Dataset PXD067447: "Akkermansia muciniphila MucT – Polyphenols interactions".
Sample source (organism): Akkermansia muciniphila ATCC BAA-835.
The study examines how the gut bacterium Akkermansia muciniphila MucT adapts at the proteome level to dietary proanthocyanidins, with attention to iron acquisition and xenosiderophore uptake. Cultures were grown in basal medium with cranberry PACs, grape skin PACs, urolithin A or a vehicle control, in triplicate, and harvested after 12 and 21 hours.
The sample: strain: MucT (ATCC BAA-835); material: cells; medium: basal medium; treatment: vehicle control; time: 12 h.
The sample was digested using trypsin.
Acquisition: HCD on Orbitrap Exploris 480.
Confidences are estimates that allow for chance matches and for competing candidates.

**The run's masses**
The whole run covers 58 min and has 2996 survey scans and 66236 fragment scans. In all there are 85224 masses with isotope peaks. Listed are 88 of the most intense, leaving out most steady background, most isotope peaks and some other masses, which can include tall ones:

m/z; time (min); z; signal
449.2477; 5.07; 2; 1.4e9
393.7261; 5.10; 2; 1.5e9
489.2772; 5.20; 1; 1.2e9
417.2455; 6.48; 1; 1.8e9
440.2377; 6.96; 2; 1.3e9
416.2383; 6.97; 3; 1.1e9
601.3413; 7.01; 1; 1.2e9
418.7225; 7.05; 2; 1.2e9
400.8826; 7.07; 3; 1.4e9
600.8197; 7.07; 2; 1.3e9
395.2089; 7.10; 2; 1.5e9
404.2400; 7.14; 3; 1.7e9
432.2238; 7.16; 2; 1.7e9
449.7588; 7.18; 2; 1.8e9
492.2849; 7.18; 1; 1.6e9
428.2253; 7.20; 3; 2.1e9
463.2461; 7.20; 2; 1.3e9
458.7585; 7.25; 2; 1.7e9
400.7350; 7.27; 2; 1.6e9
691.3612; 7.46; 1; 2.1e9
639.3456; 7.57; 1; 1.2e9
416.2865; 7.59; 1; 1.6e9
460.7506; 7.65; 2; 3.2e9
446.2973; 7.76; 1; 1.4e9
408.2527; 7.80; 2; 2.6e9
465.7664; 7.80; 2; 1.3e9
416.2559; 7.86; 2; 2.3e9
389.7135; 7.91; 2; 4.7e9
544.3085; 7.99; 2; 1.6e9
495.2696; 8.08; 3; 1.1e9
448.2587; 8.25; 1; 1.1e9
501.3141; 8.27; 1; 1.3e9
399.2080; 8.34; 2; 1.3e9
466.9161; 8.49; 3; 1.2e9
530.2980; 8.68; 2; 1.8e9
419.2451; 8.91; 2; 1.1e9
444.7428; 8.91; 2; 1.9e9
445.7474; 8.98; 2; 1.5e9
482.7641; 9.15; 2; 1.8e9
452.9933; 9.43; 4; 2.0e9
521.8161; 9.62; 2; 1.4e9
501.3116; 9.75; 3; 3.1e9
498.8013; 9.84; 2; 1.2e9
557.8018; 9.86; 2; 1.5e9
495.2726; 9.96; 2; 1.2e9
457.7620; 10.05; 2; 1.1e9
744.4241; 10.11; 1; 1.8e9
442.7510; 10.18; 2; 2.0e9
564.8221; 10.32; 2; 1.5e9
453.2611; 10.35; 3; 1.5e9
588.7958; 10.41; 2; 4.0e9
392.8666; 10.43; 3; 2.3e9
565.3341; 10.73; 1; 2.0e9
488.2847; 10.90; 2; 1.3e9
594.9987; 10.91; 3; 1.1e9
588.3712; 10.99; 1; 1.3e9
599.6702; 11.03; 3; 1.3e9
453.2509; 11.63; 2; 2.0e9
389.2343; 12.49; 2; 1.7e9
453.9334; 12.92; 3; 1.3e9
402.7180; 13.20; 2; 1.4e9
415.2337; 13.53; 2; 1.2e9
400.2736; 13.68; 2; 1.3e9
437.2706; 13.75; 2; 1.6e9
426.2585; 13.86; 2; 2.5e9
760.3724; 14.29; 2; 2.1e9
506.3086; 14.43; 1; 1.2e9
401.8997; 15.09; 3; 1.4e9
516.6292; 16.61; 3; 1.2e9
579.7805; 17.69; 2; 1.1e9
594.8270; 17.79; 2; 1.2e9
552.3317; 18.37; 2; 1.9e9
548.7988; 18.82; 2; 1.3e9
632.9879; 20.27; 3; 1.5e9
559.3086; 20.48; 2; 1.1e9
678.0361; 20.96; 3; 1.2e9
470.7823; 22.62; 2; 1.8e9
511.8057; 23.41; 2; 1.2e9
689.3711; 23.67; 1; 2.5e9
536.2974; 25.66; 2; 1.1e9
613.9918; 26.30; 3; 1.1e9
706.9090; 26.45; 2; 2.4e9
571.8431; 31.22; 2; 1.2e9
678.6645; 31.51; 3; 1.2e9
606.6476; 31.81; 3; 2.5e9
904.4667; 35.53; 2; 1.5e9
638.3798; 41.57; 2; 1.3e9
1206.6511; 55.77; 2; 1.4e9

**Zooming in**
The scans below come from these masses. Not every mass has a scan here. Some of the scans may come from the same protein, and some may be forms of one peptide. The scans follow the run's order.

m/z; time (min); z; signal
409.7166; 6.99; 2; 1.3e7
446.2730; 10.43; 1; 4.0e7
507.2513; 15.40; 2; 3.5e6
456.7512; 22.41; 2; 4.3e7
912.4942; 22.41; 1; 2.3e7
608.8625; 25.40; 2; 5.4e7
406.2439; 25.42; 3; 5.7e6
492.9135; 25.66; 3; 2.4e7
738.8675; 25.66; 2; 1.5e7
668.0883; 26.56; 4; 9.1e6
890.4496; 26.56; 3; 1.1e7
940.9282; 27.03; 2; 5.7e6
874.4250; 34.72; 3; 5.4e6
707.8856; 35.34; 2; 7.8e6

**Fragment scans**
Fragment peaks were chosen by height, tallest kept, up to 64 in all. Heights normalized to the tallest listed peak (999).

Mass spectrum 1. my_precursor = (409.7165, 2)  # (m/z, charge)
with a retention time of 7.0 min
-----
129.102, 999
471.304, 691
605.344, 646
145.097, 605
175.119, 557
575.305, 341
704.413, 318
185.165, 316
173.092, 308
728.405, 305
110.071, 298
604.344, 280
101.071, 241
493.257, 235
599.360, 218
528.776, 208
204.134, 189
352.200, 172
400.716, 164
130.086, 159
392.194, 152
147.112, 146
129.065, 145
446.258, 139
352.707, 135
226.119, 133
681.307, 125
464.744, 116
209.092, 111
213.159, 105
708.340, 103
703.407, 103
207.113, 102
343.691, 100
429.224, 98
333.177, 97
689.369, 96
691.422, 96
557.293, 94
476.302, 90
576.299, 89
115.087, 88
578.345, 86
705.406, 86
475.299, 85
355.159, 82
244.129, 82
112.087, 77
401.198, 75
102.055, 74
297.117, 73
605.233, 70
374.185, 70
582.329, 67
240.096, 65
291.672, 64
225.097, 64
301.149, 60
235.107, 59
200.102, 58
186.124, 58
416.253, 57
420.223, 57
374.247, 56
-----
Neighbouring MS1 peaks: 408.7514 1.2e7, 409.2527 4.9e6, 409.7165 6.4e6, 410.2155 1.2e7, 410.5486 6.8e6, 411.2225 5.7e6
Plausible peptides:
1. DKELEGK (high, 99%)
Protein: PDZ domain-containing protein (Amuc_2107, B2UPN8)
Marked peaks:
-----
129.102, 999 "y(1)-H2O"
471.304, 691 "none"
605.344, 646 "none"
145.097, 605 "none"
175.119, 557 "none"
575.305, 341 "y(5)"
704.413, 318 "none"
185.165, 316 "none"
173.092, 308 "none"
728.405, 305 "none"
110.071, 298 "none"
604.344, 280 "none"
101.071, 241 "none"
493.257, 235 "none"
599.360, 218 "none"
528.776, 208 "none"
204.134, 189 "y(2)"
352.200, 172 "y(6)^2"
400.716, 164 "precursor-H2O^2"
130.086, 159 "y(1)-NH3"
392.194, 152 "none"
147.112, 146 "y(1)"
129.065, 145 "none"
446.258, 139 "y(4)"
352.707, 135 "none"
226.119, 133 "b(2)-H2O"
681.307, 125 "none"
464.744, 116 "none"
209.092, 111 "none"
213.159, 105 "none"
708.340, 103 "none"
703.407, 103 "y(6)"
207.113, 102 "none"
343.691, 100 "y(6)-NH3^2"
429.224, 98 "none"
333.177, 97 "y(3)"
689.369, 96 "none"
691.422, 96 "none"
557.293, 94 "y(5)-H2O"
476.302, 90 "none"
576.299, 89 "none"
115.087, 88 "none"
578.345, 86 "none"
705.406, 86 "none"
475.299, 85 "none"
355.159, 82 "b(3)-H2O"
244.129, 82 "b(2)"
112.087, 77 "none"
401.198, 75 "precursor-NH3^2"
102.055, 74 "imm(E)"
297.117, 73 "none"
605.233, 70 "none"
374.185, 70 "none"
582.329, 67 "none"
240.096, 65 "none"
291.672, 64 "none"
225.097, 64 "none"
301.149, 60 "none"
235.107, 59 "none"
200.102, 58 "none"
186.124, 58 "y(2)-H2O"
416.253, 57 "none"
420.223, 57 "none"
374.247, 56 "none"
-----

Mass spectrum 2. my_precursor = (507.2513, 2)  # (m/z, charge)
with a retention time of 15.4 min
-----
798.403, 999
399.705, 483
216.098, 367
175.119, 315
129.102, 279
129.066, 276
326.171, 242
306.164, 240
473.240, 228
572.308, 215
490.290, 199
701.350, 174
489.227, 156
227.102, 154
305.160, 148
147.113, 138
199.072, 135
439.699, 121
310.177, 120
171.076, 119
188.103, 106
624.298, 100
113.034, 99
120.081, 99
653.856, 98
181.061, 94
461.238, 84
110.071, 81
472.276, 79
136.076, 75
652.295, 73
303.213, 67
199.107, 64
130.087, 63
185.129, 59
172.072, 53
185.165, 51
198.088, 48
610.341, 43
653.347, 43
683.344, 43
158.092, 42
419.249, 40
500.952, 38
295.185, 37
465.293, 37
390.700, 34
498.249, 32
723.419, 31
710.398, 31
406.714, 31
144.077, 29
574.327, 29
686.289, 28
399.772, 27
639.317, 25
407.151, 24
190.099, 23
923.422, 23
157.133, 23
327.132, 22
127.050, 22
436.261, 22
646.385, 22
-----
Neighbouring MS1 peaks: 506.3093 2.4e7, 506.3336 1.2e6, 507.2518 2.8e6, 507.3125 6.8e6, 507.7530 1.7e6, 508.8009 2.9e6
Plausible peptides:
1. TNPEVYYK (high, 99%)
Protein: PDZ domain-containing protein (Amuc_2107, B2UPN8)
Marked peaks:
-----
798.403, 999 "y(6)"
399.705, 483 "y(6)^2"
216.098, 367 "b(2)"
175.119, 315 "none"
129.102, 279 "y(1)-H2O"
129.066, 276 "none"
326.171, 242 "internal-PEV"
306.164, 240 "none"
473.240, 228 "y(3)"
572.308, 215 "y(4)"
490.290, 199 "none"
701.350, 174 "y(5)"
489.227, 156 "none"
227.102, 154 "internal-PE"
305.160, 148 "none"
147.113, 138 "y(1)"
199.072, 135 "b(2)-NH3"
439.699, 121 "none"
310.177, 120 "y(2)"
171.076, 119 "none"
188.103, 106 "a(2)"
624.298, 100 "none"
113.034, 99 "none"
120.081, 99 "none"
653.856, 98 "none"
181.061, 94 "none"
461.238, 84 "none"
110.071, 81 "none"
472.276, 79 "none"
136.076, 75 "imm(Y)"
652.295, 73 "internal-PEVYY"
303.213, 67 "none"
199.107, 64 "internal-PE-CO"
130.087, 63 "y(1)-NH3"
185.129, 59 "none"
172.072, 53 "none"
185.165, 51 "none"
198.088, 48 "b(2)-H2O"
610.341, 43 "none"
653.347, 43 "none"
683.344, 43 "y(5)-H2O"
158.092, 42 "none"
419.249, 40 "none"
500.952, 38 "none"
295.185, 37 "none"
465.293, 37 "none"
390.700, 34 "y(6)-H2O^2"
498.249, 32 "precursor-H2O^2"
723.419, 31 "none"
710.398, 31 "none"
406.714, 31 "none"
144.077, 29 "none"
574.327, 29 "none"
686.289, 28 "none"
399.772, 27 "none"
639.317, 25 "none"
407.151, 24 "none"
190.099, 23 "none"
923.422, 23 "none"
157.133, 23 "none"
327.132, 22 "internal-YY"
127.050, 22 "none"
436.261, 22 "none"
646.385, 22 "none"
-----

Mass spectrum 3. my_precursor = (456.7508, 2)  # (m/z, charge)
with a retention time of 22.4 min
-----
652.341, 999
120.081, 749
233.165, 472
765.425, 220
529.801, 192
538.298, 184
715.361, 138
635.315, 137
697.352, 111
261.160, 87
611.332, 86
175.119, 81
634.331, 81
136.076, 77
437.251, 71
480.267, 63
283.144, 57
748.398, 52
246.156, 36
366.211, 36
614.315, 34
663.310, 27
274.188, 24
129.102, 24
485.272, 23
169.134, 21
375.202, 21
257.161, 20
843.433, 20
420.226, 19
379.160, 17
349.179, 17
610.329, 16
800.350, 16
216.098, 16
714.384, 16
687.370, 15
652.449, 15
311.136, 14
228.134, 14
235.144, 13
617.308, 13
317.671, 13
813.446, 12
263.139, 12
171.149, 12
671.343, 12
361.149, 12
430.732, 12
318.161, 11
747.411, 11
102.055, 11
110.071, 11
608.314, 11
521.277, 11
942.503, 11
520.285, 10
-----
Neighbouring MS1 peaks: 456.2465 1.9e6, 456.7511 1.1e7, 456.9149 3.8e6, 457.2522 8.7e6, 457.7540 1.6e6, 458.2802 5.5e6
Plausible peptides:
1. FLNTYVR (high, 99%)
Protein: PDZ domain-containing protein (Amuc_2107, B2UPN8)
Marked peaks:
-----
652.341, 999 "y(5)"
120.081, 749 "imm(F)"
233.165, 472 "a(2)"
765.425, 220 "y(6)"
529.801, 192 "none"
538.298, 184 "y(4)"
715.361, 138 "none"
635.315, 137 "y(5)-NH3"
697.352, 111 "none"
261.160, 87 "b(2)"
611.332, 86 "none"
175.119, 81 "y(1)"
634.331, 81 "y(5)-H2O"
136.076, 77 "imm(Y)"
437.251, 71 "y(3)"
480.267, 63 "none"
283.144, 57 "none"
748.398, 52 "y(6)-NH3"
246.156, 36 "none"
366.211, 36 "none"
614.315, 34 "none"
663.310, 27 "none"
274.188, 24 "y(2)"
129.102, 24 "none"
485.272, 23 "none"
169.134, 21 "none"
375.202, 21 "b(3)"
257.161, 20 "y(2)-NH3"
843.433, 20 "none"
420.226, 19 "y(3)-NH3"
379.160, 17 "internal-NTY"
349.179, 17 "none"
610.329, 16 "none"
800.350, 16 "none"
216.098, 16 "internal-NT"
714.384, 16 "none"
687.370, 15 "none"
652.449, 15 "none"
311.136, 14 "none"
228.134, 14 "internal-LN"
235.144, 13 "internal-YV-CO"
617.308, 13 "none"
317.671, 13 "y(5)-H2O^2"
813.446, 12 "none"
263.139, 12 "internal-YV"
171.149, 12 "none"
671.343, 12 "none"
361.149, 12 "internal-NTY-H2O"
430.732, 12 "none"
318.161, 11 "y(5)-NH3^2"
747.411, 11 "y(6)-H2O"
102.055, 11 "none"
110.071, 11 "none"
608.314, 11 "none"
521.277, 11 "y(4)-NH3"
942.503, 11 "none"
520.285, 10 "y(4)-H2O"
-----

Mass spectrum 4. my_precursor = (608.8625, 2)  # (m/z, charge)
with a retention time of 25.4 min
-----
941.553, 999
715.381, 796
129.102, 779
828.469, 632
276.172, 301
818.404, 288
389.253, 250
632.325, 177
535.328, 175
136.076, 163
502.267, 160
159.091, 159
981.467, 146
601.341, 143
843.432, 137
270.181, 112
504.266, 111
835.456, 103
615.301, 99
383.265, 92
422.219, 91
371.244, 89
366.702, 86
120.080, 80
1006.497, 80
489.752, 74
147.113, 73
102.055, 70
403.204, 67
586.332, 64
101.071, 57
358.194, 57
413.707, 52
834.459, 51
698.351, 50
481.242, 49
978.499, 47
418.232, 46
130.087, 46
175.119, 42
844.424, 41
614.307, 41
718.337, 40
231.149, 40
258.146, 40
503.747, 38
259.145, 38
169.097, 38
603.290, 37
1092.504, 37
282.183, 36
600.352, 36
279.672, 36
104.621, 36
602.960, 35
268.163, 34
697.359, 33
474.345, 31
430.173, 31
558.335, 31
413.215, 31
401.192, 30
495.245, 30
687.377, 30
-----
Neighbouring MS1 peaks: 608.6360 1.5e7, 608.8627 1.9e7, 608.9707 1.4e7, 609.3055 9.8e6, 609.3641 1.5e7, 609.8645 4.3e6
Plausible peptides:
1. FKLINVVNNR (high, 99%)
Protein: PDZ domain-containing protein (Amuc_2107, B2UPN8)
Marked peaks:
-----
941.553, 999 "y(8)"
715.381, 796 "y(6)"
129.102, 779 "none"
828.469, 632 "y(7)"
276.172, 301 "b(2)"
818.404, 288 "none"
389.253, 250 "b(3)"
632.325, 177 "none"
535.328, 175 "y(9)^2"
136.076, 163 "none"
502.267, 160 "y(4)"
159.091, 159 "none"
981.467, 146 "none"
601.341, 143 "y(5)"
843.432, 137 "none"
270.181, 112 "none"
504.266, 111 "none"
835.456, 103 "none"
615.301, 99 "none"
383.265, 92 "none"
422.219, 91 "none"
371.244, 89 "b(3)-H2O"
366.702, 86 "none"
120.080, 80 "imm(F)"
1006.497, 80 "none"
489.752, 74 "none"
147.113, 73 "none"
102.055, 70 "none"
403.204, 67 "y(3)"
586.332, 64 "none"
101.071, 57 "none"
358.194, 57 "y(6)^2"
413.707, 52 "none"
834.459, 51 "none"
698.351, 50 "y(6)-NH3"
481.242, 49 "none"
978.499, 47 "none"
418.232, 46 "none"
130.087, 46 "none"
175.119, 42 "y(1)"
844.424, 41 "none"
614.307, 41 "none"
718.337, 40 "none"
231.149, 40 "none"
258.146, 40 "none"
503.747, 38 "none"
259.145, 38 "b(2)-NH3"
169.097, 38 "none"
603.290, 37 "none"
1092.504, 37 "none"
282.183, 36 "none"
600.352, 36 "precursor-NH3^2"
279.672, 36 "none"
104.621, 36 "none"
602.960, 35 "none"
268.163, 34 "none"
697.359, 33 "none"
474.345, 31 "none"
430.173, 31 "none"
558.335, 31 "none"
413.215, 31 "none"
401.192, 30 "none"
495.245, 30 "none"
687.377, 30 "none"
-----
Another precursor seems to contribute: KRETAEQYWQDLEK/3 at m/z 608.64, with y(1) 147.113, y(4) 504.266, b(5) 586.332, y(5) 632.325, y(6) 818.404, b(7) 843.432, y(7) 981.467, b(8) 1006.497

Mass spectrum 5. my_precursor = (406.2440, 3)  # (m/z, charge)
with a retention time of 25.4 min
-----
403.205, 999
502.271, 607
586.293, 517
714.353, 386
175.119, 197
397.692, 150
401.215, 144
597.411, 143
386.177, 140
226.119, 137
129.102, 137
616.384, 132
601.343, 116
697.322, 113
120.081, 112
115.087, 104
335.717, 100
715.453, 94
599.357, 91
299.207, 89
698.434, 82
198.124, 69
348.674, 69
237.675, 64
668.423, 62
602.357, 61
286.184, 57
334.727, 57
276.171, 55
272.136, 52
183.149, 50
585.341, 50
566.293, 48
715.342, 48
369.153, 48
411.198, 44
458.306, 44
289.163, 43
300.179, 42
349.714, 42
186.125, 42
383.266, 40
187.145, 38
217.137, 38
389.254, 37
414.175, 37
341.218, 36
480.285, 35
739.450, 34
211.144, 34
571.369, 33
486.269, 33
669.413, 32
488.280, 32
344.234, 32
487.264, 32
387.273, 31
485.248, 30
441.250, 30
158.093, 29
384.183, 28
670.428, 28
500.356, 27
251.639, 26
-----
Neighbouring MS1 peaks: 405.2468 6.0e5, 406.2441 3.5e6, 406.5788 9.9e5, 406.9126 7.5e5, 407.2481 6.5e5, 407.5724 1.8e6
Same neutral mass as scan 4, at another charge and at about the same time. Shared peaks include that scan's b(2), b(3), y(1), y(3), y(4) and y(5).
Plausible peptides:
1. FKLINVVNNR (high, 99%)
Protein: PDZ domain-containing protein (Amuc_2107, B2UPN8)
Marked peaks:
-----
403.205, 999 "y(3)"
502.271, 607 "y(4)"
586.293, 517 "none"
714.353, 386 "none"
175.119, 197 "y(1)"
397.692, 150 "none"
401.215, 144 "none"
597.411, 143 "none"
386.177, 140 "y(3)-NH3"
226.119, 137 "none"
129.102, 137 "none"
616.384, 132 "b(5)"
601.343, 116 "y(5)"
697.322, 113 "none"
120.081, 112 "imm(F)"
115.087, 104 "none"
335.717, 100 "none"
715.453, 94 "b(6)"
599.357, 91 "b(5)-NH3"
299.207, 89 "none"
698.434, 82 "b(6)-NH3"
198.124, 69 "none"
348.674, 69 "none"
237.675, 64 "none"
668.423, 62 "none"
602.357, 61 "none"
286.184, 57 "none"
334.727, 57 "none"
276.171, 55 "b(2)"
272.136, 52 "y(2)-NH3"
183.149, 50 "none"
585.341, 50 "none"
566.293, 48 "none"
715.342, 48 "none"
369.153, 48 "none"
411.198, 44 "none"
458.306, 44 "none"
289.163, 43 "y(2)"
300.179, 42 "b(5)-NH3^2"
349.714, 42 "b(6)-NH3^2"
186.125, 42 "b(3)-H2O^2"
383.266, 40 "none"
187.145, 38 "none"
217.137, 38 "none"
389.254, 37 "b(3)"
414.175, 37 "none"
341.218, 36 "internal-LIN"
480.285, 35 "none"
739.450, 34 "none"
211.144, 34 "none"
571.369, 33 "none"
486.269, 33 "none"
669.413, 32 "none"
488.280, 32 "none"
344.234, 32 "none"
487.264, 32 "none"
387.273, 31 "none"
485.248, 30 "y(4)-NH3"
441.250, 30 "none"
158.093, 29 "y(1)-NH3"
384.183, 28 "none"
670.428, 28 "none"
500.356, 27 "none"
251.639, 26 "y(4)^2"
-----

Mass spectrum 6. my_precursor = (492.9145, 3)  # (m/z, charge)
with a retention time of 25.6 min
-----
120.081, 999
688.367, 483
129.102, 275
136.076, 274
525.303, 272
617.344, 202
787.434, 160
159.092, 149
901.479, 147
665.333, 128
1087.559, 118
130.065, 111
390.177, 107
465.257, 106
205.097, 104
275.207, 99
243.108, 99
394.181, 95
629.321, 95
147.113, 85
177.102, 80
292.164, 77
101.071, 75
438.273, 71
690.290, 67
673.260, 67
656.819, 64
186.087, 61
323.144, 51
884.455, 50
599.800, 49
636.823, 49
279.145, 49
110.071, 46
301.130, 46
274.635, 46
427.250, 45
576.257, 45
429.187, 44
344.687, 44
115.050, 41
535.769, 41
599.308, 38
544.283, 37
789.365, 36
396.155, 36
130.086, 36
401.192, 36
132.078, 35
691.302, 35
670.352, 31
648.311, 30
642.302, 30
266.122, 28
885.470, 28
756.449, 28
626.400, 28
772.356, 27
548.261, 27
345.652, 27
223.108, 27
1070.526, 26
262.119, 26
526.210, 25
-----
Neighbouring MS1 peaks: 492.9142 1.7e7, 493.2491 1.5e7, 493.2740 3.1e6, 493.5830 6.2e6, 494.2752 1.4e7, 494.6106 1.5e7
Plausible peptides:
1. FGGQWNVYSYKK (high, 99%)
Protein: PDZ domain-containing protein (Amuc_2107, B2UPN8)
Marked peaks:
-----
120.081, 999 "imm(F)"
688.367, 483 "y(5)"
129.102, 275 "y(1)-H2O"
136.076, 274 "imm(Y)"
525.303, 272 "y(4)"
617.344, 202 "none"
787.434, 160 "y(6)"
159.092, 149 "imm(W)"
901.479, 147 "y(7)"
665.333, 128 "y(11)^2"
1087.559, 118 "y(8)"
130.065, 111 "none"
390.177, 107 "b(4)"
465.257, 106 "none"
205.097, 104 "b(2)"
275.207, 99 "y(2)"
243.108, 99 "internal-GGQ"
394.181, 95 "none"
629.321, 95 "none"
147.113, 85 "y(1)"
177.102, 80 "a(2)"
292.164, 77 "internal-YK"
101.071, 75 "imm(Q)"
438.273, 71 "y(3)"
690.290, 67 "none"
673.260, 67 "none"
656.819, 64 "none"
186.087, 61 "internal-GQ"
323.144, 51 "none"
884.455, 50 "y(7)-NH3"
599.800, 49 "y(9)-NH3^2"
636.823, 49 "y(10)^2"
279.145, 49 "none"
110.071, 46 "none"
301.130, 46 "internal-WN"
274.635, 46 "none"
427.250, 45 "none"
576.257, 45 "b(5)"
429.187, 44 "internal-QWN"
344.687, 44 "y(5)^2"
115.050, 41 "internal-GG"
535.769, 41 "y(8)-NH3^2"
599.308, 38 "y(9)-H2O^2"
544.283, 37 "y(8)^2"
789.365, 36 "b(7)"
396.155, 36 "none"
130.086, 36 "y(1)-NH3"
401.192, 36 "none"
132.078, 35 "none"
691.302, 35 "none"
670.352, 31 "y(5)-H2O"
648.311, 30 "none"
642.302, 30 "none"
266.122, 28 "none"
885.470, 28 "none"
756.449, 28 "none"
626.400, 28 "none"
772.356, 27 "none"
548.261, 27 "a(5)"
345.652, 27 "none"
223.108, 27 "none"
1070.526, 26 "y(8)-NH3"
262.119, 26 "b(3)"
526.210, 25 "none"
-----

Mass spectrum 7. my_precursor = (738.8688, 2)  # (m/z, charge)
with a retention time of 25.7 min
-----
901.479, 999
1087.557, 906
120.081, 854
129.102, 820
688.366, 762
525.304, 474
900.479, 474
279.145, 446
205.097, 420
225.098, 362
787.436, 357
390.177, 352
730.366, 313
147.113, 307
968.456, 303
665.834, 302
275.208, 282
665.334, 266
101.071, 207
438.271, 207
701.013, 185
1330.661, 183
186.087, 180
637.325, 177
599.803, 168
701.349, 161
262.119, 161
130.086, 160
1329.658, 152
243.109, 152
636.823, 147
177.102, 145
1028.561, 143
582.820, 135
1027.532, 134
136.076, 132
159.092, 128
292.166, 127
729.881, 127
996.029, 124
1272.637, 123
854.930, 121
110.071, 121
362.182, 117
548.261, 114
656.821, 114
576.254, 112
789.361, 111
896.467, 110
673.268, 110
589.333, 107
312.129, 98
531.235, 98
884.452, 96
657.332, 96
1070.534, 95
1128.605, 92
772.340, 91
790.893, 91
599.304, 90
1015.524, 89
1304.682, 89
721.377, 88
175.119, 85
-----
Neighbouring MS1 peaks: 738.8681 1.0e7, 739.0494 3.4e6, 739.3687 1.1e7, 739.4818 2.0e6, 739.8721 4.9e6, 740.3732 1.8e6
Same neutral mass as scan 6, at another charge and at about the same time. Shared peaks include that scan's y(3), y(4), y(5), y(6), y(7), y(8), y(10)^2 and y(11)^2.
Plausible peptides:
1. FGGQWNVYSYKK (high, 99%)
Protein: PDZ domain-containing protein (Amuc_2107, B2UPN8)
Marked peaks:
-----
901.479, 999 "y(7)"
1087.557, 906 "y(8)"
120.081, 854 "imm(F)"
129.102, 820 "y(1)-H2O"
688.366, 762 "y(5)"
525.304, 474 "y(4)"
900.479, 474 "none"
279.145, 446 "none"
205.097, 420 "b(2)"
225.098, 362 "none"
787.436, 357 "y(6)"
390.177, 352 "b(4)"
730.366, 313 "none"
147.113, 307 "y(1)"
968.456, 303 "none"
665.834, 302 "y(11)^2 isotope"
275.208, 282 "y(2)"
665.334, 266 "y(11)^2"
101.071, 207 "imm(Q)"
438.271, 207 "y(3)"
701.013, 185 "none"
1330.661, 183 "y(11) isotope"
186.087, 180 "internal-GQ"
637.325, 177 "y(10)^2 isotope"
599.803, 168 "y(9)-NH3^2"
701.349, 161 "none"
262.119, 161 "b(3)"
130.086, 160 "y(1)-NH3"
1329.658, 152 "y(11)"
243.109, 152 "internal-GGQ"
636.823, 147 "y(10)^2"
177.102, 145 "a(2)"
1028.561, 143 "none"
582.820, 135 "none"
1027.532, 134 "none"
136.076, 132 "imm(Y)"
159.092, 128 "imm(W)"
292.166, 127 "internal-YK"
729.881, 127 "none"
996.029, 124 "none"
1272.637, 123 "y(10)"
854.930, 121 "none"
110.071, 121 "none"
362.182, 117 "a(4)"
548.261, 114 "a(5)"
656.821, 114 "none"
576.254, 112 "b(5)"
789.361, 111 "b(7)"
896.467, 110 "none"
673.268, 110 "b(6)-NH3"
589.333, 107 "none"
312.129, 98 "none"
531.235, 98 "none"
884.452, 96 "y(7)-NH3"
657.332, 96 "none"
1070.534, 95 "y(8)-NH3"
1128.605, 92 "none"
772.340, 91 "b(7)-NH3"
790.893, 91 "none"
599.304, 90 "y(9)-H2O^2"
1015.524, 89 "none"
1304.682, 89 "none"
721.377, 88 "none"
175.119, 85 "none"
-----
Another precursor seems to contribute: SHSISVTAQFEKPVDLETAR/3 at m/z 739.05, with y(1) 175.119, b(2) 225.098, b(3) 312.129, y(5) 589.333, y(8) 900.479, y(11) 1304.682

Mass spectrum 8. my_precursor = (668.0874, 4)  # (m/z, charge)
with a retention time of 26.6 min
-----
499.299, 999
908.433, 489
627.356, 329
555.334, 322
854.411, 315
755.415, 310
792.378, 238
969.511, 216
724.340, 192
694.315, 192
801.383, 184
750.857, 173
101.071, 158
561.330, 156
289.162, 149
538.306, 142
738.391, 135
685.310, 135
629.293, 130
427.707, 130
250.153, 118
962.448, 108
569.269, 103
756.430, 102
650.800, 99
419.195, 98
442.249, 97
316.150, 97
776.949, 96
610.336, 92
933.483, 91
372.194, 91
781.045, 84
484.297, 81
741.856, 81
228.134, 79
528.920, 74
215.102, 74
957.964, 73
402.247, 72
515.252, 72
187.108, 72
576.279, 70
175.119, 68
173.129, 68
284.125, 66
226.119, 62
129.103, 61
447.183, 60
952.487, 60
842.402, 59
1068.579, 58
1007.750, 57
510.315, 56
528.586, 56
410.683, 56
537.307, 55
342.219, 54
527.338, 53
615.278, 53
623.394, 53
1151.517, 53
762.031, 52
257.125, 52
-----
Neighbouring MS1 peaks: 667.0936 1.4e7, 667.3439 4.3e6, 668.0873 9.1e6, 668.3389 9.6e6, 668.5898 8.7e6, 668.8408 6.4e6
Plausible peptides:
1. RKDDNPQPGEYSLTVDVQQPLGGR (high, 99%)
Protein: PDZ domain-containing protein (Amuc_2107, B2UPN8)
Marked peaks:
-----
499.299, 999 "y(5)"
908.433, 489 "b(16)^2"
627.356, 329 "y(6)"
555.334, 322 "none"
854.411, 315 "b(7)"
755.415, 310 "y(7)"
792.378, 238 "b(14)-H2O^2"
969.511, 216 "y(9)"
724.340, 192 "none"
694.315, 192 "b(12)^2"
801.383, 184 "b(14)^2"
750.857, 173 "b(13)^2"
101.071, 158 "imm(Q)"
561.330, 156 "none"
289.162, 149 "y(3)"
538.306, 142 "none"
738.391, 135 "y(7)-NH3"
685.310, 135 "b(12)-H2O^2"
629.293, 130 "none"
427.707, 130 "b(7)^2"
250.153, 118 "y(5)^2"
962.448, 108 "none"
569.269, 103 "b(10)^2"
756.430, 102 "none"
650.800, 99 "b(11)^2"
419.195, 98 "b(7)-NH3^2"
442.249, 97 "none"
316.150, 97 "internal-TVD"
776.949, 96 "none"
610.336, 92 "y(6)-NH3"
933.483, 91 "none"
372.194, 91 "none"
781.045, 84 "none"
484.297, 81 "none"
741.856, 81 "b(13)-H2O^2"
228.134, 79 "internal-VQ"
528.920, 74 "none"
215.102, 74 "internal-VD"
957.964, 73 "b(17)^2"
402.247, 72 "y(4)"
515.252, 72 "b(4)"
187.108, 72 "internal-VD-CO"
576.279, 70 "none"
175.119, 68 "y(1)"
173.129, 68 "none"
284.125, 66 "internal-PGE"
226.119, 62 "internal-PQ"
129.103, 61 "none"
447.183, 60 "none"
952.487, 60 "y(9)-NH3"
842.402, 59 "b(15)-NH3^2"
1068.579, 58 "y(10)"
1007.750, 57 "none"
510.315, 56 "none"
528.586, 56 "none"
410.683, 56 "none"
537.307, 55 "none"
342.219, 54 "none"
527.338, 53 "none"
615.278, 53 "none"
623.394, 53 "none"
1151.517, 53 "none"
762.031, 52 "none"
257.125, 52 "internal-QQ"
-----

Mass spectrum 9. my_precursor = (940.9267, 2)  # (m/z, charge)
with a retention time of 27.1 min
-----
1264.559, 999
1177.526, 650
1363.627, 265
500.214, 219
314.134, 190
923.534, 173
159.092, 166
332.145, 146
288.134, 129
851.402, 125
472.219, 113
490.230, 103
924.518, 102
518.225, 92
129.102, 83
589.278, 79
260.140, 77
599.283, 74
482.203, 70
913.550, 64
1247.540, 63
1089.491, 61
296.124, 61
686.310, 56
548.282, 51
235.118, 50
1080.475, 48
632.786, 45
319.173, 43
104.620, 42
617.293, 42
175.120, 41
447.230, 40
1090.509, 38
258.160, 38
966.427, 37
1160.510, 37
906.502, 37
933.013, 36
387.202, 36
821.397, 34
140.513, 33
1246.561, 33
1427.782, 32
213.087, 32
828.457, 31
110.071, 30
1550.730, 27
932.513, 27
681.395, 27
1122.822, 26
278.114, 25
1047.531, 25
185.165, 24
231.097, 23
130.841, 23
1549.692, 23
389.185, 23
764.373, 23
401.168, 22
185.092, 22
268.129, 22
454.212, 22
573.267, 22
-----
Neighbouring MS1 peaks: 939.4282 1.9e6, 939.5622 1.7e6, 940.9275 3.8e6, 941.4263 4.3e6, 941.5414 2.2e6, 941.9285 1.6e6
Plausible peptides:
1. ETTWVSPNDSCLTQGSR (high, 99%)
Protein: PDZ domain-containing protein (Amuc_2107, B2UPN8)
Marked peaks:
-----
1264.559, 999 "y(12)"
1177.526, 650 "y(11)"
1363.627, 265 "y(13)"
500.214, 219 "b(4)-H2O"
314.134, 190 "b(3)-H2O"
923.534, 173 "none"
159.092, 166 "imm(W)"
332.145, 146 "b(3)"
288.134, 129 "internal-TW"
851.402, 125 "y(8)"
472.219, 113 "none"
490.230, 103 "a(4)"
924.518, 102 "none"
518.225, 92 "b(4)"
129.102, 83 "none"
589.278, 79 "none"
260.140, 77 "internal-TW-CO"
599.283, 74 "b(5)-H2O"
482.203, 70 "none"
913.550, 64 "none"
1247.540, 63 "y(12)-NH3"
1089.491, 61 "none"
296.124, 61 "none"
686.310, 56 "b(6)-H2O"
548.282, 51 "y(5)"
235.118, 50 "none"
1080.475, 48 "y(10)"
632.786, 45 "y(12)^2"
319.173, 43 "y(3)"
104.620, 42 "none"
617.293, 42 "b(5)"
175.120, 41 "y(1)"
447.230, 40 "y(4)"
1090.509, 38 "none"
258.160, 38 "none"
966.427, 37 "y(9)"
1160.510, 37 "y(11)-NH3"
906.502, 37 "none"
933.013, 36 "none"
387.202, 36 "internal-TWV"
821.397, 34 "none"
140.513, 33 "none"
1246.561, 33 "y(12)-H2O"
1427.782, 32 "none"
213.087, 32 "b(2)-H2O"
828.457, 31 "none"
110.071, 30 "none"
1550.730, 27 "none"
932.513, 27 "none"
681.395, 27 "none"
1122.822, 26 "none"
278.114, 25 "none"
1047.531, 25 "none"
185.165, 24 "none"
231.097, 23 "b(2)"
130.841, 23 "none"
1549.692, 23 "y(14)"
389.185, 23 "internal-TTW"
764.373, 23 "y(7)"
401.168, 22 "none"
185.092, 22 "internal-SP"
268.129, 22 "none"
454.212, 22 "none"
573.267, 22 "none"
-----

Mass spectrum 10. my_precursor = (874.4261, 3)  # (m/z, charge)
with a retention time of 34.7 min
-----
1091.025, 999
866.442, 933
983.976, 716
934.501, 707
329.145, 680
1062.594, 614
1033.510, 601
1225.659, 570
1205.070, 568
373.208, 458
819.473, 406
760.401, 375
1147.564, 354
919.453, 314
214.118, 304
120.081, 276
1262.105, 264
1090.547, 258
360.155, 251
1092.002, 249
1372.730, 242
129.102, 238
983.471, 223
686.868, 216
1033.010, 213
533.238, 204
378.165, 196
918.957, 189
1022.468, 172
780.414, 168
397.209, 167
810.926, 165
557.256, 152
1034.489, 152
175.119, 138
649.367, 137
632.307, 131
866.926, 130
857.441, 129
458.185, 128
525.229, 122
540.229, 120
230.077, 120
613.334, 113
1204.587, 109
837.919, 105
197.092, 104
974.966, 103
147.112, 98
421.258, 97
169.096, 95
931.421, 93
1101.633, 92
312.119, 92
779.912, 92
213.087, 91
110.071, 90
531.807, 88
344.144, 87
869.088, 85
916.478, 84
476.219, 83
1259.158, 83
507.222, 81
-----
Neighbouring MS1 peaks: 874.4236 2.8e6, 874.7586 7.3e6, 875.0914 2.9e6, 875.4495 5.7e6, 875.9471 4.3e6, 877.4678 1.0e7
Plausible peptides:
1. VNDLDVEYDRPIAVGGFEVGCPEK (high, 99%)
Protein: PDZ domain-containing protein (Amuc_2107, B2UPN8)
Marked peaks:
-----
1091.025, 999 "none"
866.442, 933 "none"
983.976, 716 "none"
934.501, 707 "none"
329.145, 680 "b(3)"
1062.594, 614 "none"
1033.510, 601 "none"
1225.659, 570 "none"
1205.070, 568 "none"
373.208, 458 "y(3)"
819.473, 406 "none"
760.401, 375 "none"
1147.564, 354 "none"
919.453, 314 "y(17)^2 isotope"
214.118, 304 "b(2)"
120.081, 276 "imm(F)"
1262.105, 264 "none"
1090.547, 258 "none"
360.155, 251 "none"
1092.002, 249 "none"
1372.730, 242 "none"
129.102, 238 "y(1)-H2O"
983.471, 223 "y(18)^2"
686.868, 216 "none"
1033.010, 213 "y(19)^2"
533.238, 204 "y(5)"
378.165, 196 "none"
918.957, 189 "y(17)^2"
1022.468, 172 "y(10)"
780.414, 168 "y(15)^2 isotope"
397.209, 167 "none"
810.926, 165 "none"
557.256, 152 "b(5)"
1034.489, 152 "none"
175.119, 138 "none"
649.367, 137 "none"
632.307, 131 "y(6)"
866.926, 130 "none"
857.441, 129 "b(16)^2"
458.185, 128 "internal-NDLD"
525.229, 122 "none"
540.229, 120 "b(5)-NH3"
230.077, 120 "none"
613.334, 113 "none"
1204.587, 109 "y(22)^2"
837.919, 105 "none"
197.092, 104 "b(2)-NH3"
974.966, 103 "y(18)-NH3^2"
147.112, 98 "y(1)"
421.258, 97 "none"
169.096, 95 "none"
931.421, 93 "b(8)-NH3"
1101.633, 92 "none"
312.119, 92 "b(3)-NH3"
779.912, 92 "y(15)^2"
213.087, 91 "none"
110.071, 90 "none"
531.807, 88 "none"
344.144, 87 "internal-DLD"
869.088, 85 "none"
916.478, 84 "none"
476.219, 83 "y(4)"
1259.158, 83 "none"
507.222, 81 "none"
-----

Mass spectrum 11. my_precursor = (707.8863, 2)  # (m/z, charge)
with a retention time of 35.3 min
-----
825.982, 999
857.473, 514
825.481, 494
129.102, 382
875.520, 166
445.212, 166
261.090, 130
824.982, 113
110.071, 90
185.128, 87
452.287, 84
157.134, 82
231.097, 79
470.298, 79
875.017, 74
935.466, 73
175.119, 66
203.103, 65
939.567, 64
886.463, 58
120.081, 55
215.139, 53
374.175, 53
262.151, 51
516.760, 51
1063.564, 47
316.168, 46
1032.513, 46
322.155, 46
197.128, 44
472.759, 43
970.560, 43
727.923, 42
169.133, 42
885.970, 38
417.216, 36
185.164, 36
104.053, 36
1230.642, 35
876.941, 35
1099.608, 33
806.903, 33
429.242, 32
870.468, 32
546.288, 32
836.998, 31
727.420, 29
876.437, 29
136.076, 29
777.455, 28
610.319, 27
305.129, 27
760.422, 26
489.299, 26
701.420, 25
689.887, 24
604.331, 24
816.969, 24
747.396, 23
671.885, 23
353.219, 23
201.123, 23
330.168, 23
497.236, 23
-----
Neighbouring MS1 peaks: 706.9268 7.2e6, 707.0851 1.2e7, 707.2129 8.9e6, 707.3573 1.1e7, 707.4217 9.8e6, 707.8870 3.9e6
Plausible peptides:
1. AIMEIPGVDQLTK (high, 99%)
Protein: PDZ domain-containing protein (Amuc_2107, B2UPN8)
Marked peaks:
-----
825.982, 999 "none"
857.473, 514 "y(8)"
825.481, 494 "none"
129.102, 382 "y(1)-H2O"
875.520, 166 "none"
445.212, 166 "b(4)"
261.090, 130 "none"
824.982, 113 "none"
110.071, 90 "none"
185.128, 87 "b(2)"
452.287, 84 "none"
157.134, 82 "a(2)"
231.097, 79 "none"
470.298, 79 "none"
875.017, 74 "none"
935.466, 73 "none"
175.119, 66 "none"
203.103, 65 "none"
939.567, 64 "none"
886.463, 58 "none"
120.081, 55 "none"
215.139, 53 "none"
374.175, 53 "internal-IME"
262.151, 51 "none"
516.760, 51 "none"
1063.564, 47 "none"
316.168, 46 "b(3)"
1032.513, 46 "none"
322.155, 46 "none"
197.128, 44 "none"
472.759, 43 "none"
970.560, 43 "y(9)"
727.923, 42 "none"
169.133, 42 "none"
885.970, 38 "none"
417.216, 36 "a(4)"
185.164, 36 "none"
104.053, 36 "imm(M)"
1230.642, 35 "y(11)"
876.941, 35 "none"
1099.608, 33 "y(10)"
806.903, 33 "none"
429.242, 32 "y(8)^2"
870.468, 32 "none"
546.288, 32 "none"
836.998, 31 "none"
727.420, 29 "none"
876.437, 29 "none"
136.076, 29 "none"
777.455, 28 "none"
610.319, 27 "internal-PGVDQL"
305.129, 27 "none"
760.422, 26 "y(7)"
489.299, 26 "y(4)"
701.420, 25 "none"
689.887, 24 "none"
604.331, 24 "y(5)"
816.969, 24 "none"
747.396, 23 "none"
671.885, 23 "none"
353.219, 23 "none"
201.123, 23 "none"
330.168, 23 "none"
497.236, 23 "internal-PGVDQ"
-----

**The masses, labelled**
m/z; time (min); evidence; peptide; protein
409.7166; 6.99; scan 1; DKELEGK; PDZ domain-containing protein (B2UPN8)
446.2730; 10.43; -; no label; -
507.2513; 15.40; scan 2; TNPEVYYK; PDZ domain-containing protein (B2UPN8)
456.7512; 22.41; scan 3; FLNTYVR; PDZ domain-containing protein (B2UPN8)
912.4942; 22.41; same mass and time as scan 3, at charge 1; FLNTYVR; PDZ domain-containing protein (B2UPN8)
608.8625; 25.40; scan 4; FKLINVVNNR; PDZ domain-containing protein (B2UPN8)
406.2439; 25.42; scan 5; FKLINVVNNR; PDZ domain-containing protein (B2UPN8)
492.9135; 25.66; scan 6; FGGQWNVYSYKK; PDZ domain-containing protein (B2UPN8)
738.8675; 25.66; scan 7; FGGQWNVYSYKK; PDZ domain-containing protein (B2UPN8)
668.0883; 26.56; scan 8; RKDDNPQPGEYSLTVDVQQPLGGR; PDZ domain-containing protein (B2UPN8)
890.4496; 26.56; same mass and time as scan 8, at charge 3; RKDDNPQPGEYSLTVDVQQPLGGR; PDZ domain-containing protein (B2UPN8)
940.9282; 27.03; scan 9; ETTWVSPNDSCLTQGSR; PDZ domain-containing protein (B2UPN8)
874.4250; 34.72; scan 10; VNDLDVEYDRPIAVGGFEVGCPEK; PDZ domain-containing protein (B2UPN8)
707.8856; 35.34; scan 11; AIMEIPGVDQLTK; PDZ domain-containing protein (B2UPN8)

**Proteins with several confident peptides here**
- Scans 1, 2, 3, 4, 5, 6, 7, 8, 9, 10 and 11: 9 peptides of PDZ domain-containing protein (Amuc_2107, B2UPN8). These scans cover residues 894-901, 982-988, 1023-1032, 1039-1051, 1071-1094, 1101-1107, 1142-1153, 1174-1197 and 1252-1268 of its 1458 residues.